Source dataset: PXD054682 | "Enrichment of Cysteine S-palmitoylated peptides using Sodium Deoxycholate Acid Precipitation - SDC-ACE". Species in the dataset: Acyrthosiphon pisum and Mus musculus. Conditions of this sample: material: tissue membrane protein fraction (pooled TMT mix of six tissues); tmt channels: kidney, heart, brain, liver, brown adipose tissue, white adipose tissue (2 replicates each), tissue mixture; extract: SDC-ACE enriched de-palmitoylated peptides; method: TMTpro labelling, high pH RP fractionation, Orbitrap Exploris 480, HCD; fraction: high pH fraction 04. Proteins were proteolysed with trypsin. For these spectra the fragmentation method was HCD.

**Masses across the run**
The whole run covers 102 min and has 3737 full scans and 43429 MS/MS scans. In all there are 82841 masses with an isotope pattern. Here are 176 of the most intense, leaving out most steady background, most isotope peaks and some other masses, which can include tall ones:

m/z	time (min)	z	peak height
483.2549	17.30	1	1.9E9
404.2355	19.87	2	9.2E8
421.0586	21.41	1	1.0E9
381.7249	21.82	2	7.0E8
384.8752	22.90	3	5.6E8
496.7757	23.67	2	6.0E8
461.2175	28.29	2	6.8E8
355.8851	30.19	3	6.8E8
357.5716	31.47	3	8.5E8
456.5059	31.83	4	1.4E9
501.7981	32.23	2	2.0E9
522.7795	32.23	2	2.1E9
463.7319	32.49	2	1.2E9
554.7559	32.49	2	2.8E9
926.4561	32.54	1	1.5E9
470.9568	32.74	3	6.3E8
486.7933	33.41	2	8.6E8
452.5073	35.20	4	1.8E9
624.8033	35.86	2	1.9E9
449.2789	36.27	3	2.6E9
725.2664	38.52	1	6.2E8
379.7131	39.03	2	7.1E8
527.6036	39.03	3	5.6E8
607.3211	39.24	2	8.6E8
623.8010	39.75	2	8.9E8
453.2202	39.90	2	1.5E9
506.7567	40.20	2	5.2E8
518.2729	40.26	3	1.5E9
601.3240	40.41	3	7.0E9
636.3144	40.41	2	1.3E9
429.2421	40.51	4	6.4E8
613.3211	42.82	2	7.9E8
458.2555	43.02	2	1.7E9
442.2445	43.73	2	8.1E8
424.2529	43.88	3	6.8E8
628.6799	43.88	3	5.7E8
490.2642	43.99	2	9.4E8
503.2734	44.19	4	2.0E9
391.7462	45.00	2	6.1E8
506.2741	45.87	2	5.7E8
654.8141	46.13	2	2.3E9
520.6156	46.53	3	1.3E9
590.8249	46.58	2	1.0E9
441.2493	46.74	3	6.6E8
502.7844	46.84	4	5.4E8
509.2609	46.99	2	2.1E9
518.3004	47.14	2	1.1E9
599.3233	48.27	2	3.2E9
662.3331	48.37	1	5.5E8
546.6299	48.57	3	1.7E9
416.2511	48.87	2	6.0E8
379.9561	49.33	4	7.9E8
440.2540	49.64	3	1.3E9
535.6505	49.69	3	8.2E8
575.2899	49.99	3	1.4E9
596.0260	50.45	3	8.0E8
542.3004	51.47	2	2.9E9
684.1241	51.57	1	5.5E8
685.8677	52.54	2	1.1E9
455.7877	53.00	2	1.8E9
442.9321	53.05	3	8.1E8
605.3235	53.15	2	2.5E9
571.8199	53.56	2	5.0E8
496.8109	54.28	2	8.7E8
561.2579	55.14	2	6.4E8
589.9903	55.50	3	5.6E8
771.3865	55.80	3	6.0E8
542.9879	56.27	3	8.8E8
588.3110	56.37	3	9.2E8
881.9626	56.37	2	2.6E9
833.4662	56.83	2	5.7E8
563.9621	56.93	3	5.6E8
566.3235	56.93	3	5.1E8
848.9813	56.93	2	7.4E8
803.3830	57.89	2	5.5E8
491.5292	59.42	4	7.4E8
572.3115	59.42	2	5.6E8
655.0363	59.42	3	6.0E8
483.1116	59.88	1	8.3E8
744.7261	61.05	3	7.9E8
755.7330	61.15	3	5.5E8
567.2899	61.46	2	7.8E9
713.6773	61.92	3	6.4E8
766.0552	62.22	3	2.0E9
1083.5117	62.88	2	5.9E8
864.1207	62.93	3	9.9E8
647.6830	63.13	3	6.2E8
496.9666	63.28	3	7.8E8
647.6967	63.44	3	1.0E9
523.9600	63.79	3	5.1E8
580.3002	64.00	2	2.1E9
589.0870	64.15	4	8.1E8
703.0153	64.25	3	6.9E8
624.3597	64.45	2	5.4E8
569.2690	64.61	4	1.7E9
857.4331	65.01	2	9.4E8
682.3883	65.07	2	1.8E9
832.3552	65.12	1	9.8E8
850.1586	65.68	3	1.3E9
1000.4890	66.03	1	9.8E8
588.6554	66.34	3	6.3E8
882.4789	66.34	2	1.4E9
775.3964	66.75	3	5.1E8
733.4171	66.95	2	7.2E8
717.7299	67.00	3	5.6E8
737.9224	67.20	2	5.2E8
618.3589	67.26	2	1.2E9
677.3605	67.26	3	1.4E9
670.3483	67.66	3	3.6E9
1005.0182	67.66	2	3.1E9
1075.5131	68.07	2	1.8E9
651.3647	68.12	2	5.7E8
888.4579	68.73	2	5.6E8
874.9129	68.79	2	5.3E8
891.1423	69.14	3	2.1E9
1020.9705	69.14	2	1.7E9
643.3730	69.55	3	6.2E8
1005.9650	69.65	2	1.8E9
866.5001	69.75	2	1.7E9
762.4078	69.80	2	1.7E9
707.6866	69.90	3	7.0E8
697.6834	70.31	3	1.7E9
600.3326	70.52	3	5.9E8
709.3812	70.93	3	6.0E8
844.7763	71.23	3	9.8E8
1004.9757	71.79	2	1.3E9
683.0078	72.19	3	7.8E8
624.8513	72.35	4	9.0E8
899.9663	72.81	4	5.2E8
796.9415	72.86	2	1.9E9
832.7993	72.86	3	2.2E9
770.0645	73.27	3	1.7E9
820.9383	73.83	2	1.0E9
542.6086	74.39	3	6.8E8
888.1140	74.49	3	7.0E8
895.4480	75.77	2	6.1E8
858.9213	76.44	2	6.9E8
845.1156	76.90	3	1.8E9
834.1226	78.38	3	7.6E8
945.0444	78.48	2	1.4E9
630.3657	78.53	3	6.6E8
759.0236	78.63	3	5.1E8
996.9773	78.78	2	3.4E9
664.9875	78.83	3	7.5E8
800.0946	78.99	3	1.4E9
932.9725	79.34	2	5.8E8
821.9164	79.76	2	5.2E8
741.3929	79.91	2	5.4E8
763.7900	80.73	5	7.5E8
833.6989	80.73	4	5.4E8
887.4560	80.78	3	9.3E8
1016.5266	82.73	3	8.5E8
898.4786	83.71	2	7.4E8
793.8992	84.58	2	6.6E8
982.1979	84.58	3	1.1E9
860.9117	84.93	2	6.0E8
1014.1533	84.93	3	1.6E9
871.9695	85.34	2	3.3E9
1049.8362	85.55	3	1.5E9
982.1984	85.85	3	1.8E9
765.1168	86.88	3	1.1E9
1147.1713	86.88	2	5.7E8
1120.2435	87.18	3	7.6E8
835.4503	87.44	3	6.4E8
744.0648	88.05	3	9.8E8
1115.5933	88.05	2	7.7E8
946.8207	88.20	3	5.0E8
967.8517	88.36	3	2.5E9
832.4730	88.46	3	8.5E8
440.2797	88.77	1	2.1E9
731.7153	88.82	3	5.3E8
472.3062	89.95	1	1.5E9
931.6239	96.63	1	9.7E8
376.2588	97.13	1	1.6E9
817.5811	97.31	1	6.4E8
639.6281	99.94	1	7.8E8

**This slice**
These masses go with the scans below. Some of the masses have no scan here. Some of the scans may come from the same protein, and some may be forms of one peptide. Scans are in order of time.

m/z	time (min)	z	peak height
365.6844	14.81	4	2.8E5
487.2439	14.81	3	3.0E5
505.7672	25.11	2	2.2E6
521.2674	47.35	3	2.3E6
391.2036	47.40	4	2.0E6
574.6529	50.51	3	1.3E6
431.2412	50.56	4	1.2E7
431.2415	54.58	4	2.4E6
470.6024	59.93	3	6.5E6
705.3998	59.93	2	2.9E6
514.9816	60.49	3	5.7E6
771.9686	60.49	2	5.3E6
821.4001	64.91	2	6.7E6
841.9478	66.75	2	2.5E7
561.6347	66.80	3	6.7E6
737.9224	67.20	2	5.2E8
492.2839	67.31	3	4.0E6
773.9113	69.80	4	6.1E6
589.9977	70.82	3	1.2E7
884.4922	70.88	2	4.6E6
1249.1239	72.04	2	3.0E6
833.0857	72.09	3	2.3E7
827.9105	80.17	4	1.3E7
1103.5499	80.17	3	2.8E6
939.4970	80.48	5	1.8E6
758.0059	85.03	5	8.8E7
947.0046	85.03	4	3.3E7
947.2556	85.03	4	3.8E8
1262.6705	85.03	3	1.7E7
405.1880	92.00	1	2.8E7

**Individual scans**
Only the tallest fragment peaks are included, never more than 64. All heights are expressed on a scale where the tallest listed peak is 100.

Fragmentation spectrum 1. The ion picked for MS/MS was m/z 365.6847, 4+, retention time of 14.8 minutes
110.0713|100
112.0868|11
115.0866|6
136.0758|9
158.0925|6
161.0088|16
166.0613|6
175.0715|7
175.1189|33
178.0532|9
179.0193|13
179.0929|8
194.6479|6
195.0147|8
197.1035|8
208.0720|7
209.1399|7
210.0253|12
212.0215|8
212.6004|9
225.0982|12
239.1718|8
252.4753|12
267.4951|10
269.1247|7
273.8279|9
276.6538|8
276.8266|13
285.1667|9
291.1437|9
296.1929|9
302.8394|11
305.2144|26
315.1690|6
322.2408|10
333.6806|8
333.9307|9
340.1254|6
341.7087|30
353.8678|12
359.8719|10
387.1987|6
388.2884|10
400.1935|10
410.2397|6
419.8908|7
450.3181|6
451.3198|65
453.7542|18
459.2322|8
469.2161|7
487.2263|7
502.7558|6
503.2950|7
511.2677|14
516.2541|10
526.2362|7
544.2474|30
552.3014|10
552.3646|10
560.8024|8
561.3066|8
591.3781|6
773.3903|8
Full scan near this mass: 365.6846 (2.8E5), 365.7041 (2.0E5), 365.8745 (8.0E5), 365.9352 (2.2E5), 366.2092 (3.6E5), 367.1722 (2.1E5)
Ion assignments: 175.12 [y1 +R] | 285.17 [y4²⁺ +HTR] | 341.71 [y5²⁺ +L] | 410.24 [y6²⁺ +H] | 273.83 [y6³⁺] | 453.75 [y7²⁺ +S] | 302.84 [y7³⁺] | 511.27 [y8²⁺ +D] | 560.80 [y9²⁺ +V] | 419.89 [y10³⁺ +H] | 315.17 [y10⁴⁺] | 340.13 [b3 +DSH] | 158.09 [y1-NH3] | 552.30 [y4-NH3] | 276.65 [y4-NH3²⁺] | 502.76 [y8-NH3²⁺] | 175.07 [a2] | 110.07 [imm. H] | 112.09 [imm. R-NH3] | 561.31 [y9²⁺ M+1]
Ranking:
#1 DSHVDSHLHTRR - near certain

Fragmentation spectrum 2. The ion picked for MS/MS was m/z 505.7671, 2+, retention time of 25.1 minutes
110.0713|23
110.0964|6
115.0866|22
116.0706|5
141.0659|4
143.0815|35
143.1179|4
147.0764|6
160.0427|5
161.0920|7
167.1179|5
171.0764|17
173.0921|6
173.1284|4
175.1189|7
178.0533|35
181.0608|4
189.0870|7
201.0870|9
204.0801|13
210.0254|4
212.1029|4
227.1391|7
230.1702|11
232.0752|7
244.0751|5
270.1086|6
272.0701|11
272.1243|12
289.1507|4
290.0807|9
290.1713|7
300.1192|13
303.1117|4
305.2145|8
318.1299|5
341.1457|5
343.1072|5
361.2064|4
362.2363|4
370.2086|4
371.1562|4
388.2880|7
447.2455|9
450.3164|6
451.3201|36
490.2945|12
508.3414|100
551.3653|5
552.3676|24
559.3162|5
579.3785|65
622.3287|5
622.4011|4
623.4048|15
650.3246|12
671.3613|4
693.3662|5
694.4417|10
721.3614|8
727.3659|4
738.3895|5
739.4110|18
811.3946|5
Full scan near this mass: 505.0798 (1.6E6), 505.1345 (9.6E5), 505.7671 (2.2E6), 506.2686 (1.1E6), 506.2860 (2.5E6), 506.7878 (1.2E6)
Ion assignments: 451.32 [y1 +K(tmtpro)] | 508.34 [y2 +G] | 579.38 [y3 +A] | 739.41 [y4 +C(cam)] | 370.21 [y4²⁺] | 143.08 [b2 +AA] | 272.12 [b3 +E] | 115.09 [a2] | 173.09 [int(AE-CO)] | 201.09 [int(AE)] | 204.08 [int(C(cam)A-CO)] | 232.08 [int(C(cam)A)] | 272.07 [int(EC(cam)-H2O)] | 290.08 [int(EC(cam))] | 305.21 [intact tag]
Ranking:
#1 AAEC(cam)AGK(tmtpro) - very likely

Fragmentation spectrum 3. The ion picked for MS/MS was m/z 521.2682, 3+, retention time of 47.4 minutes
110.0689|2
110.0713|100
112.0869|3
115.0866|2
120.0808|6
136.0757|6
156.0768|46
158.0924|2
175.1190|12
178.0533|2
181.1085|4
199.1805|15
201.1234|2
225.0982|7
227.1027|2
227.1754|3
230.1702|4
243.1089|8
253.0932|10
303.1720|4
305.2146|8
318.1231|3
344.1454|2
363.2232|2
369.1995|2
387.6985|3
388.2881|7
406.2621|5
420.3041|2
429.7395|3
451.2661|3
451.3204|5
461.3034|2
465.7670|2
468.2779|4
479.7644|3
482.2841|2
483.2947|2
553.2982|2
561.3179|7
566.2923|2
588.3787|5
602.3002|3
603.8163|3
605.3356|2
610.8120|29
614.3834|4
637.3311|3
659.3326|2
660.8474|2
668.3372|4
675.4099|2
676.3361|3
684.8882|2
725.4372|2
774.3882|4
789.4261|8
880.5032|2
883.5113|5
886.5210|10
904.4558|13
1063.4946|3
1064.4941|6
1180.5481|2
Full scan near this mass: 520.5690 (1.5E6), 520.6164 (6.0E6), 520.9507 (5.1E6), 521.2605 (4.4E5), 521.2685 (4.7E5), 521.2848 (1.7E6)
Ion assignments: 156.08 [y1 +H] | 243.11 [y2 +S] | 479.76 [b5²⁺] | 553.30 [b6²⁺ +F] | 610.81 [b7²⁺ +D] | 225.10 [y2-H2O] | 602.30 [b7-NH3²⁺] | 201.12 [int(SL)] | 110.07 [imm. H] | 112.09 [imm. R-NH3] | 120.08 [imm. F] | 305.21 [intact tag]
Ranking:
#1 (tmtpro)-RHC(cam)SLFDVSH - near certain

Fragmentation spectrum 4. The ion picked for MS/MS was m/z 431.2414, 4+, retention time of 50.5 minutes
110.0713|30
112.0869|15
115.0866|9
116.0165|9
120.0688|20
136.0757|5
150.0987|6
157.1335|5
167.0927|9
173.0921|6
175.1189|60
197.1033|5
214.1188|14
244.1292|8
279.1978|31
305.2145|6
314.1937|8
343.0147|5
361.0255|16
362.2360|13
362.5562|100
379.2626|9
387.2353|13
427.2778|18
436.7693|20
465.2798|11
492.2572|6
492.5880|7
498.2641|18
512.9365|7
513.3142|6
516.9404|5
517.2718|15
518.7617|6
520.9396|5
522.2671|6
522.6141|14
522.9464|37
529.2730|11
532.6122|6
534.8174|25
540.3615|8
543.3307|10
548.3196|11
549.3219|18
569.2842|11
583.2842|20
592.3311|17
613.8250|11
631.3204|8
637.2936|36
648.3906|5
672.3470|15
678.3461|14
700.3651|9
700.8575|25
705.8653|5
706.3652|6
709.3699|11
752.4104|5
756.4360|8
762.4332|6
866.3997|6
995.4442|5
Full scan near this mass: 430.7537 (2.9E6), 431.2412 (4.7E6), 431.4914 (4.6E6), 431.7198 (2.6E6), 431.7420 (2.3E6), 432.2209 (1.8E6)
Ion assignments: 175.12 [y1 +R] | 279.20 [y4²⁺ +LLR] | 387.24 [y6²⁺ +SE] | 436.77 [y7²⁺ +V] | 543.33 [y9²⁺ +GR] | 362.56 [y9³⁺] | 362.24 [b1 +(tmtpro)-G] | 522.27 [b2 +C(cam)] | 637.29 [b3 +D] | 518.76 [b7²⁺] | 583.28 [b8²⁺ +E] | 314.19 [y2-NH3] | 427.28 [y3-NH3] | 540.36 [y4-NH3] | 756.44 [y6-NH3] | 534.82 [y9-NH3²⁺] | 592.33 [y10-NH3²⁺] | 672.35 [y11-NH3²⁺] | 112.09 [imm. R-NH3] | 305.21 [intact tag]
Ranking:
#1 (tmtpro)-GC(cam)DGRVSELLRR - near certain

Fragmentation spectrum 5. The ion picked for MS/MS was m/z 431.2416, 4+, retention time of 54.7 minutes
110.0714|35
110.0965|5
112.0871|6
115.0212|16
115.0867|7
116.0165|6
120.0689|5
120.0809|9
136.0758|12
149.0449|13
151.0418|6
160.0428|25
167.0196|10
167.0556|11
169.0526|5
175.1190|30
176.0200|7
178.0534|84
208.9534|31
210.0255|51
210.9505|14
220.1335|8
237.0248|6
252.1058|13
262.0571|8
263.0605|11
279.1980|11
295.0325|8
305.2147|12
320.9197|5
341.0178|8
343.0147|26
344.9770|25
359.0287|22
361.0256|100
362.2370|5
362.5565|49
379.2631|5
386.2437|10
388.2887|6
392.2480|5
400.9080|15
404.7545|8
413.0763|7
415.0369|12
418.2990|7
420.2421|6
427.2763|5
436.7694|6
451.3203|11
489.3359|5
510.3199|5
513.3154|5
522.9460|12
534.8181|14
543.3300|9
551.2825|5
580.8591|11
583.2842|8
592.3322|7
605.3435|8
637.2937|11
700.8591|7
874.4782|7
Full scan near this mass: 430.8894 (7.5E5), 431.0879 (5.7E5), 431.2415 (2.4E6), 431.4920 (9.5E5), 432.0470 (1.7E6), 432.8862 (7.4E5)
Same precursor as scan 4, but 4 min later. The peaks in common include scan 4's b1, b3, b8²⁺, y1, y4²⁺, y7²⁺, y9²⁺ and y9³⁺.
Ion assignments: 175.12 [y1 +R] | 279.20 [y4²⁺ +LLR] | 436.77 [y7²⁺ +VSE] | 543.33 [y9²⁺ +GR] | 362.56 [y9³⁺] | 362.24 [b1 +(tmtpro)-G] | 637.29 [b3 +C(cam)D] | 583.28 [b8²⁺] | 427.28 [y3-NH3] | 534.82 [y9-NH3²⁺] | 592.33 [y10-NH3²⁺] | 112.09 [imm. R-NH3] | 305.21 [intact tag]
Ranking:
#1 (tmtpro)-GC(cam)DGRVSELLRR - very likely

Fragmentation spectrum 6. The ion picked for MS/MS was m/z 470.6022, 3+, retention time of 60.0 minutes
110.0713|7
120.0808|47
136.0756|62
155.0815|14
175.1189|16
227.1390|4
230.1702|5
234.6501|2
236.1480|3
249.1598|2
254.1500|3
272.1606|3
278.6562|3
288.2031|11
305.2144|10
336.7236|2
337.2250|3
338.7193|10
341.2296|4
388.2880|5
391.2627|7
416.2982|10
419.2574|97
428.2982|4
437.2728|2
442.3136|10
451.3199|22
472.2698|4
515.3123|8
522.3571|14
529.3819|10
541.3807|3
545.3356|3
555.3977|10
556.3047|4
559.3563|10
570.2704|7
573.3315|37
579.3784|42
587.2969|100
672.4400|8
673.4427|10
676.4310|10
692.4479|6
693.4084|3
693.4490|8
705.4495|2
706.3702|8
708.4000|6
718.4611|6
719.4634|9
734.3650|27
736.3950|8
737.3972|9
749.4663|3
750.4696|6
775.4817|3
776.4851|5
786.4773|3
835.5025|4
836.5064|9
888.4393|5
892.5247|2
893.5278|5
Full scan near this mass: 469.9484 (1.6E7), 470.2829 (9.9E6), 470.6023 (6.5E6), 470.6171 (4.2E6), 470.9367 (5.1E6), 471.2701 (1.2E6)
Ion assignments: 451.32 [y1 +K(tmtpro)] | 522.36 [y2 +A] | 579.38 [y3 +G] | 676.43 [y4 +P] | 338.72 [y4²⁺] | 341.23 [b3 +RIA] | 472.27 [b4 +M] | 587.30 [b5 +D] | 734.37 [b6 +F] | 888.44 [b8 +PG] | 570.27 [b5-NH3] | 706.37 [a6] | 120.08 [imm. F] | 305.21 [intact tag]
Ranking:
#1 RIAMDFPGAK(tmtpro) - near certain

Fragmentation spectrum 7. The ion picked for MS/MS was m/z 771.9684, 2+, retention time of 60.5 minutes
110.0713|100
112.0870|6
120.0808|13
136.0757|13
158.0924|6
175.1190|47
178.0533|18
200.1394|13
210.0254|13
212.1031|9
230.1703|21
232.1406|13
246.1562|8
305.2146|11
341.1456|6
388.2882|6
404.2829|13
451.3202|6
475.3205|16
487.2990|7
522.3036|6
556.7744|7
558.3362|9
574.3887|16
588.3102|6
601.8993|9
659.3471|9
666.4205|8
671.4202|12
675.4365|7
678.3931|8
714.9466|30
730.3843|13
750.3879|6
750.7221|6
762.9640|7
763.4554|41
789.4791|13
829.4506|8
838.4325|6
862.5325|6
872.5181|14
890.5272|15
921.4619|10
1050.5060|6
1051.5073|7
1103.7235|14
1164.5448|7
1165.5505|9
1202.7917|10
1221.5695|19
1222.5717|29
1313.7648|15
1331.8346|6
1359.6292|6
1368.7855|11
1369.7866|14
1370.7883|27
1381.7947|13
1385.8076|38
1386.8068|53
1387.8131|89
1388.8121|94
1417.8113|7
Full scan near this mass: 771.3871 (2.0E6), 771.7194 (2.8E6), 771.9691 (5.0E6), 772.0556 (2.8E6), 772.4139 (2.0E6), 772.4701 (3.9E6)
Ion assignments: 175.12 [y1 +R] | 246.16 [y2 +A] | 487.30 [y5 +GLA] | 558.34 [y6 +A] | 671.42 [y7 +L] | 1103.72 [y8 +K(tmtpro)] | 1202.79 [y9 +V] | 601.90 [y9²⁺] | 1331.83 [y10 +E] | 666.42 [y10²⁺] | 714.95 [y11²⁺ +P] | 212.10 [b2 +NP] | 341.15 [b3 +E] | 872.52 [b5 +VK(tmtpro)] | 158.09 [y1-NH3] | 762.96 [precursor-H2O²⁺] | 763.46 [precursor-NH3²⁺] | 112.09 [imm. R-NH3] | 305.21 [intact tag]
Ranking:
#1 NPEVK(tmtpro)LAGLAAR - near certain

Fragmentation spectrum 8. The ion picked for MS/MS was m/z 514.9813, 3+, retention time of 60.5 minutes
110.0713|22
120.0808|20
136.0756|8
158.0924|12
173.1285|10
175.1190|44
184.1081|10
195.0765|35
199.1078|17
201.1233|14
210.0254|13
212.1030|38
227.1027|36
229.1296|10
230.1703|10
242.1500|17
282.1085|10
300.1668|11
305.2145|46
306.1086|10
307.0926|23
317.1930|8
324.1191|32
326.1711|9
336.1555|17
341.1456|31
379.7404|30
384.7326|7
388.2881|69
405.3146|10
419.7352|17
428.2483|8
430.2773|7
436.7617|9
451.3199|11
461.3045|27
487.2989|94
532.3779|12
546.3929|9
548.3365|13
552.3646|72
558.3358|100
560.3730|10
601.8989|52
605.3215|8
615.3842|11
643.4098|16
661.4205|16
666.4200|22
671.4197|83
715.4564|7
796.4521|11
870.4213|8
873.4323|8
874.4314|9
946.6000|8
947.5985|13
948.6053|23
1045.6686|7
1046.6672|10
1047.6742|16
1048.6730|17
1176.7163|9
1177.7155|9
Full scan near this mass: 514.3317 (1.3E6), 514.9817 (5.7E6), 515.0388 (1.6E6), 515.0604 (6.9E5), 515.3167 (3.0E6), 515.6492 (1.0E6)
The same neutral mass as scan 7, in a different charge state and at about the same time. Recurring here: scan 7's b2, b3, y1, y5, y6, y7, y9²⁺ and y10²⁺.
Ion assignments: 175.12 [y1 +R] | 317.19 [y3 +AA] | 430.28 [y4 +L] | 487.30 [y5 +G] | 558.34 [y6 +A] | 671.42 [y7 +L] | 552.36 [y8²⁺ +K(tmtpro)] | 601.90 [y9²⁺ +V] | 666.42 [y10²⁺ +E] | 212.10 [b2 +NP] | 341.15 [b3 +E] | 436.76 [b5²⁺ +VK(tmtpro)] | 158.09 [y1-NH3] | 229.13 [y2-NH3] | 300.17 [y3-NH3] | 195.08 [b2-NH3] | 324.12 [b3-NH3] | 428.25 [b5-NH3²⁺] | 184.11 [a2] | 199.11 [int(PE-CO)] | 227.10 [int(PE)] | 242.15 [int(LAG)] | 326.17 [int(PEV)] | 532.38 [int(VK(tmtpro))] | 546.39 [int(K(tmtpro)L)] | 643.41 [int(EVK(tmtpro)-H2O)] | 661.42 [int(EVK(tmtpro))] | 305.21 [intact tag]
Ranking:
#1 NPEVK(tmtpro)LAGLAAR - near certain

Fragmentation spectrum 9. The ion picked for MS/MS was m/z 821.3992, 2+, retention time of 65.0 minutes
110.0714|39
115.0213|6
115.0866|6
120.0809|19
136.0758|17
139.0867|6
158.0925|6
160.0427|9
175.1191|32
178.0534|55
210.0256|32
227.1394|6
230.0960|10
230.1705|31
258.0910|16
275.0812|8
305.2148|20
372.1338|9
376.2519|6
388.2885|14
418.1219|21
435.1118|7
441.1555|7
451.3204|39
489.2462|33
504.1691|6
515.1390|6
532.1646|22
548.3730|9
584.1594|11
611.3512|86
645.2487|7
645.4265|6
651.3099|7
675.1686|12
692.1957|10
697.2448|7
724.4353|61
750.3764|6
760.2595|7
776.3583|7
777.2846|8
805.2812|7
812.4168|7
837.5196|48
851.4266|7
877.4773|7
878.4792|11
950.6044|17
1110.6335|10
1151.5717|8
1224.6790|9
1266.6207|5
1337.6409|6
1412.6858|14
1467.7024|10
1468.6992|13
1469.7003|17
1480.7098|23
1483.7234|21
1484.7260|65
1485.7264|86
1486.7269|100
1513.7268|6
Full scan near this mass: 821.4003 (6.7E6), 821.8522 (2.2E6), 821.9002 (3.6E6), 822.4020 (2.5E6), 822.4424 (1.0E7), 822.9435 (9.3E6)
Ion assignments: 451.32 [y1 +K(tmtpro)] | 611.35 [y2 +C(cam)] | 724.44 [y3 +I] | 837.52 [y4 +L] | 950.60 [y5 +L] | 1110.63 [y6 +C(cam)] | 1224.68 [y7 +N] | 258.09 [b2 +C(cam)P] | 418.12 [b3 +C(cam)] | 532.16 [b4 +N] | 692.20 [b5 +C(cam)] | 805.28 [b6 +L] | 515.14 [b4-NH3] | 675.17 [b5-NH3] | 230.10 [a2] | 504.17 [a4] | 777.28 [a6] | 372.13 [int(PC(cam)N)] | 435.11 [int(C(cam)NC(cam))] | 645.25 [int(PC(cam)NC(cam)L)] | 305.21 [intact tag]
Ranking:
#1 C(cam)PC(cam)NC(cam)LLIC(cam)K(tmtpro) - near certain

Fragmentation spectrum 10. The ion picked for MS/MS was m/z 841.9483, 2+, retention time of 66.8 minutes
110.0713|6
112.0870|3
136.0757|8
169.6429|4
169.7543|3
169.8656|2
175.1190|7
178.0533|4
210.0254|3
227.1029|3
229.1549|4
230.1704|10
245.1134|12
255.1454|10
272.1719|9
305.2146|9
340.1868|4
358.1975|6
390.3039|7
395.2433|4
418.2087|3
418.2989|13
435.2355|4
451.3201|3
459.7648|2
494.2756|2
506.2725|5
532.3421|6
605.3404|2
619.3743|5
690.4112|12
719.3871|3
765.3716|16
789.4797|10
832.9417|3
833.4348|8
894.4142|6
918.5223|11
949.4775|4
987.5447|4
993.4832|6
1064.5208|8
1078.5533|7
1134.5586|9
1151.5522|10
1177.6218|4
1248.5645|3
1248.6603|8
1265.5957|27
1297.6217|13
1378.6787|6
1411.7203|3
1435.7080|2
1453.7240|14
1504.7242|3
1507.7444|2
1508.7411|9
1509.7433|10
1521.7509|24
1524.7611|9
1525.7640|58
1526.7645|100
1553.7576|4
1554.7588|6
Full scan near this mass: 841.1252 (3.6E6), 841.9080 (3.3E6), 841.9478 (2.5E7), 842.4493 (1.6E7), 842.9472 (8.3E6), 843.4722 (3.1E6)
Ion assignments: 175.12 [y1 +R] | 272.17 [y2 +P] | 435.24 [y3 +Y] | 506.27 [y4 +A] | 605.34 [y5 +V] | 765.37 [y6 +C(cam)] | 894.41 [y7 +E] | 993.48 [y8 +V] | 1064.52 [y9 +A] | 1151.55 [y10 +S] | 1265.60 [y11 +N] | 418.30 [b1 +(tmtpro)-L] | 532.34 [b2 +N] | 619.37 [b3 +S] | 690.41 [b4 +A] | 789.48 [b5 +V] | 918.52 [b6 +E] | 1078.55 [b7 +C(cam)] | 1177.62 [b8 +V] | 1248.66 [b9 +A] | 1411.72 [b10 +Y] | 255.15 [y2-NH3] | 418.21 [y3-NH3] | 1248.56 [y11-NH3] | 390.30 [a1] | 832.94 [precursor-H2O²⁺] | 833.43 [precursor-NH3²⁺] | 112.09 [imm. R-NH3] | 136.08 [imm. Y] | 305.21 [intact tag]
Ranking:
#1 (tmtpro)-LNSAVEC(cam)VAYPR - near certain

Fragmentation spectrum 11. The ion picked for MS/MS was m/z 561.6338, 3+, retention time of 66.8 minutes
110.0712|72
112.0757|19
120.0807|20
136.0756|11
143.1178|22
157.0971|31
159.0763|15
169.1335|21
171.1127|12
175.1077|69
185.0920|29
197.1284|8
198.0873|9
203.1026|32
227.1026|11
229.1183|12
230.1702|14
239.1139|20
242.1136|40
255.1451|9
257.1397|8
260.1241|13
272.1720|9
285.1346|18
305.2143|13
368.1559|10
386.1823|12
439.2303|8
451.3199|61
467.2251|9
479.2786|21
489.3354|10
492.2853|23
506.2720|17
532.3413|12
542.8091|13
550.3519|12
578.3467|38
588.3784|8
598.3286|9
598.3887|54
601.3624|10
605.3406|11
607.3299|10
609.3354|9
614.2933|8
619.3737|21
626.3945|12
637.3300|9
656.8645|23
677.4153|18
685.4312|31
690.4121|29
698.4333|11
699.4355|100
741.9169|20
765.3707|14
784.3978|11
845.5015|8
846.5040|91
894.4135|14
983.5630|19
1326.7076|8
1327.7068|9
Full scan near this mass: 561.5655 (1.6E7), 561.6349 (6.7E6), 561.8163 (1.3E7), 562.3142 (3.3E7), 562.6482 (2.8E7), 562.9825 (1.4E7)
Same neutral mass as scan 10, in a different charge state and at about the same time. Recurring here: that scan's b2, b3, b4, y2, y4, y5, y6 and y7.
Ion assignments: 272.17 [y2 +PR] | 506.27 [y4 +AY] | 605.34 [y5 +V] | 765.37 [y6 +C(cam)] | 894.41 [y7 +E] | 532.34 [b2 +(tmtpro)-LN] | 619.37 [b3 +S] | 690.41 [b4 +A] | 255.15 [y2-NH3] | 601.36 [b3-H2O] | 136.08 [imm. Y] | 305.21 [intact tag]
Ranking:
#1 (tmtpro)-LNSAVEC(cam)VAYPR - very likely

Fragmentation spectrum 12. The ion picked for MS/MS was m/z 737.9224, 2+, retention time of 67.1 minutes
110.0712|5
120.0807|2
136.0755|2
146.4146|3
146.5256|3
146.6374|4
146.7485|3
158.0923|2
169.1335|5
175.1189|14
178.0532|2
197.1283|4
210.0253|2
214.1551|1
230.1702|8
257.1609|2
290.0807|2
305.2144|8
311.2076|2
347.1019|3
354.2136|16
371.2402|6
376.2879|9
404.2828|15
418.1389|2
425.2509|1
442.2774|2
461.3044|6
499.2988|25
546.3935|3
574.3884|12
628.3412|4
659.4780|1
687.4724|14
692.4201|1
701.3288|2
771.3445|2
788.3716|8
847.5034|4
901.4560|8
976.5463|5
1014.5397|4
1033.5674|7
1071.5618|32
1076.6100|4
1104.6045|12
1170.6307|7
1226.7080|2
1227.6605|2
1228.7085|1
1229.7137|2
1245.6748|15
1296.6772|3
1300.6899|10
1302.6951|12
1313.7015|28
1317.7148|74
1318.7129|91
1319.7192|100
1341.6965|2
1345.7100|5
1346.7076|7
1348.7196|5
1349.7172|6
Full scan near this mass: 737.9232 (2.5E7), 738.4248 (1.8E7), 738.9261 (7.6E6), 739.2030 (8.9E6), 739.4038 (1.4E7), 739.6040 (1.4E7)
Ion assignments: 175.12 [y1 +R] | 371.24 [y3 +PV] | 442.28 [y4 +A] | 499.30 [y5 +G] | 628.34 [y6 +E] | 788.37 [y7 +C(cam)] | 901.46 [y8 +I] | 1014.54 [y9 +L] | 1071.56 [y10 +G] | 404.28 [b1 +(tmtpro)-V] | 461.30 [b2 +G] | 574.39 [b3 +L] | 687.47 [b4 +I] | 847.50 [b5 +C(cam)] | 976.55 [b6 +E] | 1033.57 [b7 +G] | 1104.60 [b8 +A] | 158.09 [y1-NH3] | 257.16 [y2-NH3] | 354.21 [y3-NH3] | 425.25 [y4-NH3] | 771.34 [y7-NH3] | 376.29 [a1] | 546.39 [a3] | 659.48 [a4] | 1076.61 [a8] | 347.10 [int(C(cam)EG)] | 418.14 [int(C(cam)EGA)] | 305.21 [intact tag]
Ranking:
#1 (tmtpro)-VGLIC(cam)EGAPVR - near certain

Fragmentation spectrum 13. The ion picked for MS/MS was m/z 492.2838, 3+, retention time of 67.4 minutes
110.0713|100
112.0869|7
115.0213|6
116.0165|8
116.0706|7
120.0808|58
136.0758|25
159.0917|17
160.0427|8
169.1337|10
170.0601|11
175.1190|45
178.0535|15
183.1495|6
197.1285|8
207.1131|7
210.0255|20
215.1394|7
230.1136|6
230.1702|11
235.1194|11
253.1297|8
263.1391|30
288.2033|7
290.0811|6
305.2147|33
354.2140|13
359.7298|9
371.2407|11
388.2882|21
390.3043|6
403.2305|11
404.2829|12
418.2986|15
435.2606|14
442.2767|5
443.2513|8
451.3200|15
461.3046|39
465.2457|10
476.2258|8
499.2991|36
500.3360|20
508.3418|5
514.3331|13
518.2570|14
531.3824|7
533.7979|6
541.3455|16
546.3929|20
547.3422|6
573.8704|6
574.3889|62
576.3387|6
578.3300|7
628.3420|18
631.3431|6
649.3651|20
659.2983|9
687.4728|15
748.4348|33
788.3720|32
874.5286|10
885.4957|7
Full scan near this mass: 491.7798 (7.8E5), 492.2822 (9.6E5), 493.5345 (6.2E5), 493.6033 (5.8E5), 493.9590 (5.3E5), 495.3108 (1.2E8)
Same neutral mass as scan 12, at another charge and at about the same time. Recurring here: that scan's b3, b4, y1, y3, y4, y5, y6 and y7.
Ion assignments: 175.12 [y1 +R] | 371.24 [y3 +PV] | 442.28 [y4 +A] | 499.30 [y5 +G] | 628.34 [y6 +E] | 788.37 [y7 +C(cam)] | 404.28 [b1 +(tmtpro)-V] | 461.30 [b2 +G] | 574.39 [b3 +L] | 687.47 [b4 +I] | 354.21 [y3-NH3] | 546.39 [a3] | 112.09 [imm. R-NH3] | 305.21 [intact tag]
Ranking:
#1 (tmtpro)-VGLIC(cam)EGAPVR - near certain

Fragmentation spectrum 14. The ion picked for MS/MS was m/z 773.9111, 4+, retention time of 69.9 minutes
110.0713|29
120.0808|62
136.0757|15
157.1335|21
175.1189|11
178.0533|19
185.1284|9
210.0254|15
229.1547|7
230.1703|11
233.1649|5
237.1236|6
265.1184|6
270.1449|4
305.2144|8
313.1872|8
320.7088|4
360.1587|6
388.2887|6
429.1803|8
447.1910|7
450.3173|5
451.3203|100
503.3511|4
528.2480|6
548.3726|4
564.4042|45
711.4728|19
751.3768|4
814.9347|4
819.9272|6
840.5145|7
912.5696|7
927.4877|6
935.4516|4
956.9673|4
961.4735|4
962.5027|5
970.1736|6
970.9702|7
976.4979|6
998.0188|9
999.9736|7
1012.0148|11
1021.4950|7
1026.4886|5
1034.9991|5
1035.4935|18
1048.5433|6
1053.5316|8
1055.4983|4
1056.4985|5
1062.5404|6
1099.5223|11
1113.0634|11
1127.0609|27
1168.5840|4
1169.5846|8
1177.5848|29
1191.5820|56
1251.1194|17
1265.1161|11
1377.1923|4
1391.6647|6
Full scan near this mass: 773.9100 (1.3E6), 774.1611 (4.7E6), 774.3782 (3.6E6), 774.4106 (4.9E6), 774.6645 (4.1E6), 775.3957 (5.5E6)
Ion assignments: 451.32 [y1 +K(tmtpro)] | 564.40 [y2 +I] | 711.47 [y3 +F] | 840.51 [y4 +E] | 927.49 [y14²⁺] | 970.17 [y24³⁺] | 185.13 [b2 +AL] | 313.19 [b3 +Q] | 819.93 [b15²⁺] | 976.50 [b19²⁺] | 1012.01 [b20²⁺ +A] | 1062.54 [b21²⁺ +T] | 1127.06 [b22²⁺ +E] | 1191.58 [b23²⁺ +E] | 1265.12 [b24²⁺ +F] | 1053.53 [b21-H2O²⁺] | 157.13 [a2] | 120.08 [imm. F] | 305.21 [intact tag]
Ranking:
#1 ALQASALNAWRGQRDNAGAATEEFIK(tmtpro) - very likely

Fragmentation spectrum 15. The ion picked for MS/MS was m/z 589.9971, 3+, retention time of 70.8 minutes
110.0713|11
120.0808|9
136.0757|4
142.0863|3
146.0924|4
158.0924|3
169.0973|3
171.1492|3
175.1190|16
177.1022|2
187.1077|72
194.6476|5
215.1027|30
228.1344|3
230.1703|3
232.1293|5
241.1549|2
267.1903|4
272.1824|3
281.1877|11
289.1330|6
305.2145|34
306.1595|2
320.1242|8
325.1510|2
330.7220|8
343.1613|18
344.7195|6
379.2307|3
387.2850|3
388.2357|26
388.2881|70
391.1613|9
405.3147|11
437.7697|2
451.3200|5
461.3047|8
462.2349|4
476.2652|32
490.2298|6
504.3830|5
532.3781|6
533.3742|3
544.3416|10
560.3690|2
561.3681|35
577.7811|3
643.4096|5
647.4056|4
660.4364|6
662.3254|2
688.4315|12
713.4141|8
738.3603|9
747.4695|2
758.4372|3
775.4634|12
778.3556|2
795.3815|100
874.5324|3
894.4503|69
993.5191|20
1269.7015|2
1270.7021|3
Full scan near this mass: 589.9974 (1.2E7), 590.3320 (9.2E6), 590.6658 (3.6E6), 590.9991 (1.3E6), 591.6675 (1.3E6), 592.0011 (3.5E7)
Ion assignments: 175.12 [y1 +R] | 306.16 [y2 +M] | 476.27 [y4 +AV] | 738.36 [y6 +FD] | 795.38 [y7 +G] | 894.45 [y8 +V] | 993.52 [y9 +V] | 713.41 [y10²⁺ +K(tmtpro)] | 215.10 [b2 +DV] | 343.16 [b3 +Q] | 775.46 [b4 +K(tmtpro)] | 388.24 [b4²⁺] | 874.53 [b5 +V] | 437.77 [b5²⁺] | 158.09 [y1-NH3] | 289.13 [y2-NH3] | 778.36 [y7-NH3] | 325.15 [b3-H2O] | 758.44 [b4-NH3] | 379.23 [b4-H2O²⁺] | 187.11 [a2] | 747.47 [a4] | 228.13 [int(VQ)] | 320.12 [int(GFD)] | 391.16 [int(GFDA)] | 504.38 [int(K(tmtpro)V-CO)] | 532.38 [int(K(tmtpro)V)] | 533.37 [int(QK(tmtpro)-CO)] | 561.37 [int(QK(tmtpro))] | 660.44 [int(VQK(tmtpro))] | 120.08 [imm. F] | 305.21 [intact tag]
Ranking:
#1 DVQK(tmtpro)VVGFDAVMR - near certain

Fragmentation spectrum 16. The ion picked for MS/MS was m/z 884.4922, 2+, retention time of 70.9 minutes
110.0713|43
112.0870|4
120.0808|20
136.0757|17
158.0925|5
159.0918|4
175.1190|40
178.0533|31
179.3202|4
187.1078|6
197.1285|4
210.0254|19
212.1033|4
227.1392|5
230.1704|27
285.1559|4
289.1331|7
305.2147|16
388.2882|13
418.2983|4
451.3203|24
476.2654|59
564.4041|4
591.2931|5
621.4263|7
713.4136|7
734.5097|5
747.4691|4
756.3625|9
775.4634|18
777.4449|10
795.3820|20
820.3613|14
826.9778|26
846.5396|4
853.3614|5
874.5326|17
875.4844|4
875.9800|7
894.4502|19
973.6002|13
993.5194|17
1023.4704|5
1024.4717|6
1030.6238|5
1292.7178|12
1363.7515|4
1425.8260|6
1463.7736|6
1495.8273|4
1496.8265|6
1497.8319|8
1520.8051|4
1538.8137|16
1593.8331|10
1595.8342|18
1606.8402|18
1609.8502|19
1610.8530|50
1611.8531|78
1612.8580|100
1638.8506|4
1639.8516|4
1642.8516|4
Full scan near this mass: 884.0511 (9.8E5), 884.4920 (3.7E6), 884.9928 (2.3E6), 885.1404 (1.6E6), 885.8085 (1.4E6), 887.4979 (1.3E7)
Same neutral mass as scan 15, in a different charge state and at about the same time. Recurring here: scan 15's b4, b5, y1, y4, y7, y8, y9 and y10²⁺.
Ion assignments: 175.12 [y1 +R] | 476.27 [y4 +AVM] | 591.29 [y5 +D] | 795.38 [y7 +GF] | 894.45 [y8 +V] | 993.52 [y9 +V] | 1425.83 [y10 +K(tmtpro)] | 713.41 [y10²⁺] | 777.44 [y11²⁺ +Q] | 826.98 [y12²⁺ +V] | 775.46 [b4] | 874.53 [b5 +V] | 973.60 [b6 +V] | 1030.62 [b7 +G] | 1292.72 [b9 +FD] | 1363.75 [b10 +A] | 158.09 [y1-NH3] | 289.13 [y2-NH3] | 187.11 [a2] | 747.47 [a4] | 846.54 [a5] | 875.48 [precursor-H2O²⁺] | 875.98 [precursor-NH3²⁺] | 112.09 [imm. R-NH3] | 120.08 [imm. F] | 305.21 [intact tag]
Ranking:
#1 DVQK(tmtpro)VVGFDAVMR - near certain

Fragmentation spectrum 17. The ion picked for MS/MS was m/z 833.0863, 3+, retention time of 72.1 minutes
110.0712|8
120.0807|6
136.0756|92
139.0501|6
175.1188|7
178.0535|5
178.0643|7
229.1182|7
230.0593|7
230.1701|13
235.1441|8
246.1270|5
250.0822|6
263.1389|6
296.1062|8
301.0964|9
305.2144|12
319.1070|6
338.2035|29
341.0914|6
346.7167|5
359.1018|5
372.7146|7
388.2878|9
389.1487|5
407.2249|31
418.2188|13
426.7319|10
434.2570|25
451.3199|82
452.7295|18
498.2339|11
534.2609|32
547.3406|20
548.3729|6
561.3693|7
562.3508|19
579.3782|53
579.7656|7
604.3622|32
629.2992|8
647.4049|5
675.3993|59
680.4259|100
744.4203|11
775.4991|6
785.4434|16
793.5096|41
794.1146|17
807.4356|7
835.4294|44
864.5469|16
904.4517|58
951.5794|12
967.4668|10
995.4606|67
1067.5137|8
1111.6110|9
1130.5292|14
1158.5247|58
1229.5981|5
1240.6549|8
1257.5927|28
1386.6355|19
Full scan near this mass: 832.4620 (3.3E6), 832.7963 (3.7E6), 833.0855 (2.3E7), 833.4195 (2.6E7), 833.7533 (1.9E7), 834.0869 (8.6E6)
Ion assignments: 451.32 [y1 +K(tmtpro)] | 579.38 [y2 +Q] | 680.43 [y3 +T] | 793.51 [y4 +L] | 864.55 [y5 +A] | 951.58 [y6 +S] | 1111.61 [y7 +C(cam)] | 1240.65 [y8 +E] | 434.26 [b1 +(tmtpro)-E] | 547.34 [b2 +I] | 604.36 [b3 +G] | 675.40 [b4 +A] | 835.43 [b5 +C(cam)] | 995.46 [b6 +C(cam)] | 1158.52 [b7 +Y] | 1257.59 [b8 +V] | 1386.64 [b9 +E] | 561.37 [y2-H2O] | 562.35 [y2-NH3] | 775.50 [y4-H2O] | 647.40 [a4] | 807.44 [a5] | 967.47 [a6] | 1130.53 [a7] | 1229.60 [a8] | 229.12 [int(VE)] | 235.14 [int(YV-CO)] | 263.14 [int(YV)] | 301.10 [int(C(cam)SA-H2O)] | 319.11 [int(C(cam)SA)] | 389.15 [int(VEC(cam))] | 136.08 [imm. Y] | 305.21 [intact tag]
Ranking:
#1 (tmtpro)-EIGAC(cam)C(cam)YVEC(cam)SALTQK(tmtpro) - near certain

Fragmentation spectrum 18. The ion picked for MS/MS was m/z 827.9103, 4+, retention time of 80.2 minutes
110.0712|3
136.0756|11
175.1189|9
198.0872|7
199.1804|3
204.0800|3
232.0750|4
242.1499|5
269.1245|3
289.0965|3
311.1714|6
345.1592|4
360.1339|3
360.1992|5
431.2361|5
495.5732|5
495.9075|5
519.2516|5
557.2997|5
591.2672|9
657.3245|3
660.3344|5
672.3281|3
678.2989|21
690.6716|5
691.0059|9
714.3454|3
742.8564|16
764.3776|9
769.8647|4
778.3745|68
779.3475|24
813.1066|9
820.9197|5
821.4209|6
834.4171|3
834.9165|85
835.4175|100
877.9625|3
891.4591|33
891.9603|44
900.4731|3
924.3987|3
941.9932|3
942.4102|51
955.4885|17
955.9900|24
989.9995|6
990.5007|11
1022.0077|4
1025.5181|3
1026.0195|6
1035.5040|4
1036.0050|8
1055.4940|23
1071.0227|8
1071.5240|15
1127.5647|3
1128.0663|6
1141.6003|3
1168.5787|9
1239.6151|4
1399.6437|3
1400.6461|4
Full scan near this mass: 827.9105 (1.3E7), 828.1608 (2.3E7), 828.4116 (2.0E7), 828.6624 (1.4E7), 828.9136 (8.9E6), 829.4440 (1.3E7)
Ion assignments: 175.12 [y1 +R] | 360.20 [y3 +GQ] | 431.24 [y4 +A] | 591.27 [y5 +C(cam)] | 678.30 [y6 +S] | 779.35 [y7 +T] | 942.41 [y8 +Y] | 1055.49 [y9 +L] | 1168.58 [y10 +L] | 1239.62 [y11 +A] | 1399.64 [y12 +C(cam)] | 557.30 [b2 +(tmtpro)-HD] | 672.33 [b3 +D] | 657.32 [b8²⁺] | 714.35 [b9²⁺ +N] | 742.86 [b10²⁺ +G] | 495.57 [b10³⁺] | 778.37 [b11²⁺ +A] | 519.25 [b11³⁺] | 834.92 [b12²⁺ +L] | 891.46 [b13²⁺ +L] | 955.49 [b14²⁺ +Q] | 1035.50 [b15²⁺ +C(cam)] | 690.67 [b15³⁺] | 1071.02 [b16²⁺ +A] | 1127.56 [b17²⁺ +L] | 924.40 [y8-H2O] | 769.86 [b11-NH3²⁺] | 204.08 [int(C(cam)A-CO)] | 232.08 [int(C(cam)A)] | 242.15 [int(LQ)] | 289.10 [int(QC(cam))] | 345.16 [int(C(cam)AL)] | 360.13 [int(QC(cam)A)] | 110.07 [imm. H] | 136.08 [imm. Y] | 495.91 [b10³⁺ M+1] | 691.01 [b15³⁺ M+1] | 835.42 [b12²⁺ M+1] | 891.96 [b13²⁺ M+1] | 955.99 [b14²⁺ M+1] | 1036.01 [b15²⁺ M+1] | 1071.52 [b16²⁺ M+1] | 1128.07 [b17²⁺ M+1] | 1400.65 [y12 M+1]
Ranking:
#1 (tmtpro)-HDDRLNEENGALLQC(cam)ALLYTSC(cam)AGQR - near certain

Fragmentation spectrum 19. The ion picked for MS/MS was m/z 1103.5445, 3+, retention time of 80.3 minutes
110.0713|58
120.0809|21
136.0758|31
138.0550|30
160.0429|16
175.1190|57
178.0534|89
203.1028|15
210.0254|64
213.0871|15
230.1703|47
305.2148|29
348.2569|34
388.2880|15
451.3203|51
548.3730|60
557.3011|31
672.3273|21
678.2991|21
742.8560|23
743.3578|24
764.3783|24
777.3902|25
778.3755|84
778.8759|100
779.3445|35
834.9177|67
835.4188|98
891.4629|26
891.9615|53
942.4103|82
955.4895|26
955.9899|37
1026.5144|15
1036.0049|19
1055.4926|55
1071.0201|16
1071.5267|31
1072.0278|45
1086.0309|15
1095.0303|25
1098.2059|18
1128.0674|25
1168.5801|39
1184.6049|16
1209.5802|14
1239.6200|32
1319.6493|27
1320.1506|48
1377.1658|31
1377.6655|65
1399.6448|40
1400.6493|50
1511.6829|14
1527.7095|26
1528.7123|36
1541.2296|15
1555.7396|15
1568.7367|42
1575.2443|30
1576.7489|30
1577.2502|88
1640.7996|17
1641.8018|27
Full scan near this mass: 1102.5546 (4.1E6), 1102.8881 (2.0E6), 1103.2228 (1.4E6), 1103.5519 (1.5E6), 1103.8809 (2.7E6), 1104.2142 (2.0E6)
The same neutral mass as scan 18, in a different charge state and at about the same time. Recurring here: scan 18's y1, y6, y7, y8, y9, y10, y11 and y12.
Ion assignments: 175.12 [y1 +R] | 678.30 [y6] | 779.34 [y7 +T] | 942.41 [y8 +Y] | 1055.49 [y9 +L] | 1168.58 [y10 +L] | 1239.62 [y11 +A] | 1399.64 [y12 +C(cam)] | 1527.71 [y13 +Q] | 1640.80 [y14 +L] | 557.30 [b2 +(tmtpro)-HD] | 672.33 [b3 +D] | 1184.60 [b7] | 742.86 [b10²⁺ +ENG] | 1555.74 [b11 +A] | 778.38 [b11²⁺] | 834.92 [b12²⁺ +L] | 891.46 [b13²⁺ +L] | 955.49 [b14²⁺ +Q] | 1071.02 [b16²⁺ +C(cam)A] | 110.07 [imm. H] | 136.08 [imm. Y] | 305.21 [intact tag] | 743.36 [b10²⁺ M+1] | 778.88 [b11²⁺ M+1] | 835.42 [b12²⁺ M+1] | 891.96 [b13²⁺ M+1] | 955.99 [b14²⁺ M+1] | 1071.53 [b16²⁺ M+1] | 1072.03 [b16²⁺ M+2] | 1400.65 [y12 M+1] | 1528.71 [y13 M+1] | 1641.80 [y14 M+1]
Ranking:
#1 (tmtpro)-HDDRLNEENGALLQC(cam)ALLYTSC(cam)AGQR - near certain

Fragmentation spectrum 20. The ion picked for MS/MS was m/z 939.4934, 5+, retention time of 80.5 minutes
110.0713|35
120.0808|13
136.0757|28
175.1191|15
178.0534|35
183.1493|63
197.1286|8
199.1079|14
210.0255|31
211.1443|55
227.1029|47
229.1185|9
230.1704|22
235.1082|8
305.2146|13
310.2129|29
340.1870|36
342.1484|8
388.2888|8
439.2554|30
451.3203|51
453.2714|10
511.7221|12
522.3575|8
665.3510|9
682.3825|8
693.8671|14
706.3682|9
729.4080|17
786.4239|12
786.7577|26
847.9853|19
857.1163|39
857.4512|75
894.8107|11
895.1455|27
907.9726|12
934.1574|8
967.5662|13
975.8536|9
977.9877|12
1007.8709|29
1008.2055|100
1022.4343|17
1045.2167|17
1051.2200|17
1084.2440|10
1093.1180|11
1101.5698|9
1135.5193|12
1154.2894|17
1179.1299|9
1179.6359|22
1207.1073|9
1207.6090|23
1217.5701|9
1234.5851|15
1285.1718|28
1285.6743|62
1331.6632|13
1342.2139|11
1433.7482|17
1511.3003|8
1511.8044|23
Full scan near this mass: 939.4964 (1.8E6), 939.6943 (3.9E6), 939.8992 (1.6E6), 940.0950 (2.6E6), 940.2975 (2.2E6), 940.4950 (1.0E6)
Ion assignments: 451.32 [y1 +K(tmtpro)] | 1179.13 [y14²⁺] | 786.42 [y14³⁺] | 1285.17 [y16²⁺ +PD] | 857.12 [y16³⁺] | 894.81 [y17³⁺ +L] | 1511.30 [y20²⁺ +PEI] | 1007.87 [y20³⁺] | 235.11 [b2 +YA] | 1022.43 [b9] | 1135.52 [b10 +I] | 1234.59 [b11 +V] | 1217.57 [b11-NH3] | 310.21 [int(IVP)] | 340.19 [int(PEI)] | 439.26 [int(PIVE)] | 453.27 [int(PEIL)] | 665.35 [int(PIVEPE)] | 110.07 [imm. H] | 136.08 [imm. Y] | 305.21 [intact tag] | 786.76 [y14³⁺ M+1] | 857.45 [y16³⁺ M+1] | 895.15 [y17³⁺ M+1] | 1008.21 [y20³⁺ M+1] | 1179.64 [y14²⁺ M+1] | 1285.67 [y16²⁺ M+1] | 1511.80 [y20²⁺ M+1]
Ranking:
#1 YASIC(cam)QQNGIVPIVEPEILPDGDHDLK(tmtpro)RC(cam)QYVTEK(tmtpro) - very likely

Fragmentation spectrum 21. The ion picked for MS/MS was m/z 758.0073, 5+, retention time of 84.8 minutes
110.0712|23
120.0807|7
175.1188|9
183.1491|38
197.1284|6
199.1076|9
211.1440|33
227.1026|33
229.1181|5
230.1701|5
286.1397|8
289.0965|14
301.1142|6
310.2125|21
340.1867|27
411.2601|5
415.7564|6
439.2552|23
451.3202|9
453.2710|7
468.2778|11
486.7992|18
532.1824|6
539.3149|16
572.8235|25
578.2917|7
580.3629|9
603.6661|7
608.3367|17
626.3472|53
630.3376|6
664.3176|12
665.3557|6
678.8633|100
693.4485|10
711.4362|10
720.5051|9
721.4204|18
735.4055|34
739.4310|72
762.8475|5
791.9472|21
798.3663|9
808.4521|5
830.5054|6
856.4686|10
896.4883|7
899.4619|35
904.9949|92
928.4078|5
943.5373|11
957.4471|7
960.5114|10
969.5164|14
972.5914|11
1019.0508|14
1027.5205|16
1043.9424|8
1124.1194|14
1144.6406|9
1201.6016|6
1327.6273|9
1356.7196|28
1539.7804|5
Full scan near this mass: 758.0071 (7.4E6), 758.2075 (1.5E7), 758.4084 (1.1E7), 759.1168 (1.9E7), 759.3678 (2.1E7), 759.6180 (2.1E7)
Ion assignments: 175.12 [y1 +R] | 720.51 [y3 +LK(tmtpro)] | 972.59 [y5 +HD] | 486.80 [y5²⁺] | 1144.64 [y7 +GD] | 572.82 [y7²⁺] | 630.34 [y8²⁺ +D] | 1356.72 [y9 +P] | 678.86 [y9²⁺] | 735.41 [y10²⁺ +L] | 791.95 [y11²⁺ +I] | 856.47 [y12²⁺ +E] | 904.99 [y13²⁺ +P] | 603.67 [y13³⁺] | 969.52 [y14²⁺ +E] | 1019.05 [y15²⁺ +V] | 1124.12 [y17²⁺ +PI] | 468.28 [b1 +(tmtpro)-Y] | 539.31 [b2 +A] | 626.35 [b3 +S] | 739.43 [b4 +I] | 899.46 [b5 +C(cam)] | 1027.52 [b6 +Q] | 1327.63 [b9 +QN(deam)G] | 1539.78 [b11 +IV] | 896.49 [y13-NH3²⁺] | 960.51 [y14-H2O²⁺] | 608.34 [b3-H2O] | 721.42 [b4-H2O] | 711.44 [a4] | 183.15 [int(PI-CO)] | 197.13 [int(VP)] | 199.11 [int(EP-CO)] | 211.14 [int(PI)] | 227.10 [int(EP)] | 229.12 [int(VE)] | 286.14 [int(N(deam)GI)] | 289.10 [int(C(cam)Q)] | 301.11 [int(QN(deam)G)] | 310.21 [int(IVP)] | 340.19 [int(PEI)] | 439.26 [int(PIVE)] | 453.27 [int(PEIL)] | 532.18 [int(C(cam)QQN(deam))] | 110.07 [imm. H]
Ranking:
#1 (tmtpro)-YASIC(cam)QQN(deam)GIVPIVEPEILPDGDHDLK(tmtpro)R - very likely

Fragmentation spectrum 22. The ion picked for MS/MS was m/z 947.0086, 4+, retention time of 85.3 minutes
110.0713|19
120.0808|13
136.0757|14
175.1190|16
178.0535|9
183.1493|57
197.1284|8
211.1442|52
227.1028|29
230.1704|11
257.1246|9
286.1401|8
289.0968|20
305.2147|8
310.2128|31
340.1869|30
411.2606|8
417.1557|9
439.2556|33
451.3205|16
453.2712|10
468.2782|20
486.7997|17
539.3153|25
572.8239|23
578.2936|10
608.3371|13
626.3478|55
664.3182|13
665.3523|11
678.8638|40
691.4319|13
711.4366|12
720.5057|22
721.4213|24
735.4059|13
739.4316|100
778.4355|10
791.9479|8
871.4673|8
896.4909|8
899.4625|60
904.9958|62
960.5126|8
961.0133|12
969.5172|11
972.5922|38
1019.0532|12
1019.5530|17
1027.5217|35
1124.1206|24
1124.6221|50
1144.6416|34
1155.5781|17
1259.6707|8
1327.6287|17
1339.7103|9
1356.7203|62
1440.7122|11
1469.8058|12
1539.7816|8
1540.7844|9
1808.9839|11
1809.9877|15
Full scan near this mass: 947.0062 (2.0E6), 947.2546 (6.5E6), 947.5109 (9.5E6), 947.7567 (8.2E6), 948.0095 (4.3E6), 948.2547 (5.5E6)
Compared with scan 21, the neutral mass is about 0.99 Da lighter. Recurring here: that scan's y9, y9²⁺, y10²⁺, y11²⁺, y13²⁺, y14²⁺, y15²⁺ and y17²⁺.
Ion assignments: 175.12 [y1 +R] | 720.51 [y3 +LK(tmtpro)] | 972.59 [y5 +HD] | 486.80 [y5²⁺] | 1144.64 [y7 +GD] | 572.82 [y7²⁺] | 1259.67 [y8 +D] | 1356.72 [y9 +P] | 678.86 [y9²⁺] | 1469.81 [y10 +L] | 735.41 [y10²⁺] | 791.95 [y11²⁺ +I] | 1808.98 [y13 +PE] | 905.00 [y13²⁺] | 969.52 [y14²⁺ +E] | 1019.05 [y15²⁺ +V] | 1124.12 [y17²⁺ +PI] | 468.28 [b1 +(tmtpro)-Y] | 539.32 [b2 +A] | 626.35 [b3 +S] | 739.43 [b4 +I] | 899.46 [b5 +C(cam)] | 1027.52 [b6 +Q] | 1155.58 [b7 +Q] | 896.49 [y13-NH3²⁺] | 960.51 [y14-H2O²⁺] | 608.34 [b3-H2O] | 721.42 [b4-H2O] | 711.44 [a4] | 871.47 [a5] | 183.15 [int(PI-CO)] | 197.13 [int(VP)] | 211.14 [int(PI)] | 227.10 [int(EP)] | 257.12 [int(QQ)] | 289.10 [int(C(cam)Q)] | 310.21 [int(IVP)] | 340.19 [int(PEI)] | 417.16 [int(C(cam)QQ)] | 439.26 [int(PIVE)] | 453.27 [int(PEIL)] | 665.35 [int(PIVEPE)] | 110.07 [imm. H] | 136.08 [imm. Y] | 305.21 [intact tag] | 961.01 [y14-H2O²⁺ M+1] | 1019.55 [y15²⁺ M+1] | 1124.62 [y17²⁺ M+1] | 1809.99 [y13 M+1]
Ranking:
#1 (tmtpro)-YASIC(cam)QQNGIVPIVEPEILPDGDHDLK(tmtpro)R - near certain

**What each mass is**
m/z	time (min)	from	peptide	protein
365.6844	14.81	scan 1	DSHVDSHLHTRR	Amt
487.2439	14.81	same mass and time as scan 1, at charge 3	DSHVDSHLHTRR	Amt
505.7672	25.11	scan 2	AAEC(cam)AGK(tmtpro)	Sec24c
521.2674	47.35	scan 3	(tmtpro)-RHC(cam)SLFDVSH	Amt
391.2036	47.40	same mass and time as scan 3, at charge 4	(tmtpro)-RHC(cam)SLFDVSH	Amt
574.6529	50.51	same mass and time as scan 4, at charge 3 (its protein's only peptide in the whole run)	(tmtpro)-GC(cam)DGRVSELLRR	Mfsd4a (rests on one peptide)
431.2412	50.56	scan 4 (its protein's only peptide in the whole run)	(tmtpro)-GC(cam)DGRVSELLRR	Mfsd4a (rests on one peptide)
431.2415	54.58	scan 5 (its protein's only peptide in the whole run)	(tmtpro)-GC(cam)DGRVSELLRR	Mfsd4a (rests on one peptide)
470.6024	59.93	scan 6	RIAMDFPGAK(tmtpro)	Amt
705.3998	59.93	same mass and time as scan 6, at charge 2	RIAMDFPGAK(tmtpro)	Amt
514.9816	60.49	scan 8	NPEVK(tmtpro)LAGLAAR	Amt
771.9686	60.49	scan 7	NPEVK(tmtpro)LAGLAAR	Amt
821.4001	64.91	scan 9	C(cam)PC(cam)NC(cam)LLIC(cam)K(tmtpro)	Pip4p1 (or a close relative)
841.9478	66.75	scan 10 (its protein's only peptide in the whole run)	(tmtpro)-LNSAVEC(cam)VAYPR	Mocs3 (rests on one peptide)
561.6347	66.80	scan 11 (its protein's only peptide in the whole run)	(tmtpro)-LNSAVEC(cam)VAYPR	Mocs3 (rests on one peptide)
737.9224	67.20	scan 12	(tmtpro)-VGLIC(cam)EGAPVR	Amt
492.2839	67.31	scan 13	(tmtpro)-VGLIC(cam)EGAPVR	Amt
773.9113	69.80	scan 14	ALQASALNAWRGQRDNAGAATEEFIK(tmtpro)	Aldoc
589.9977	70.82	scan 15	DVQK(tmtpro)VVGFDAVMR	Sec24c
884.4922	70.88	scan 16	DVQK(tmtpro)VVGFDAVMR	Sec24c
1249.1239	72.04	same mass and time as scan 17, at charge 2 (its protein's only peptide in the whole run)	(tmtpro)-EIGAC(cam)C(cam)YVEC(cam)SALTQK(tmtpro)	Rhoq (rests on one peptide)
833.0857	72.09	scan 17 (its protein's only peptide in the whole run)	(tmtpro)-EIGAC(cam)C(cam)YVEC(cam)SALTQK(tmtpro)	Rhoq (rests on one peptide)
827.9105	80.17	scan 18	(tmtpro)-HDDRLNEENGALLQC(cam)ALLYTSC(cam)AGQR	Sec24c
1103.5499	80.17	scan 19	(tmtpro)-HDDRLNEENGALLQC(cam)ALLYTSC(cam)AGQR	Sec24c
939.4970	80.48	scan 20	YASIC(cam)QQNGIVPIVEPEILPDGDHDLK(tmtpro)RC(cam)QYVTEK(tmtpro)	Aldoc (or a close relative)
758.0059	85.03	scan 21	(tmtpro)-YASIC(cam)QQN(deam)GIVPIVEPEILPDGDHDLK(tmtpro)R	Aldoc (or a close relative)
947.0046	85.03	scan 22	(tmtpro)-YASIC(cam)QQNGIVPIVEPEILPDGDHDLK(tmtpro)R	Aldoc (or a close relative)
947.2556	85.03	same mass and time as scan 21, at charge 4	(tmtpro)-YASIC(cam)QQN(deam)GIVPIVEPEILPDGDHDLK(tmtpro)R	Aldoc (or a close relative)
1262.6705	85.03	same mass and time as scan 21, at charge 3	(tmtpro)-YASIC(cam)QQN(deam)GIVPIVEPEILPDGDHDLK(tmtpro)R	Aldoc (or a close relative)
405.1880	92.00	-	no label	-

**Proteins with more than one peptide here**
- Scans 1, 3, 6, 7, 8, 12 and 13: 5 peptides of Aminomethyltransferase, mitochondrial (Amt, Q8CFA2). These scans cover residues 63-83, 250-261, 297-306 and 321-331 of its 403 residues.
- Scans 2, 15, 16, 18 and 19: 3 peptides of SEC24 homolog C, COPII coat complex component (Sec24c, G3X972). These scans cover residues 634-640, 744-756 and 797-822 of its 1096 residues.
- Scans 14, 20, 21 and 22: 3 peptides of Fructose-bisphosphate aldolase C (Aldoc, P05063). These scans cover residues 174-208 and 305-330 of its 363 residues. 2 of the peptides could also come from a close relative.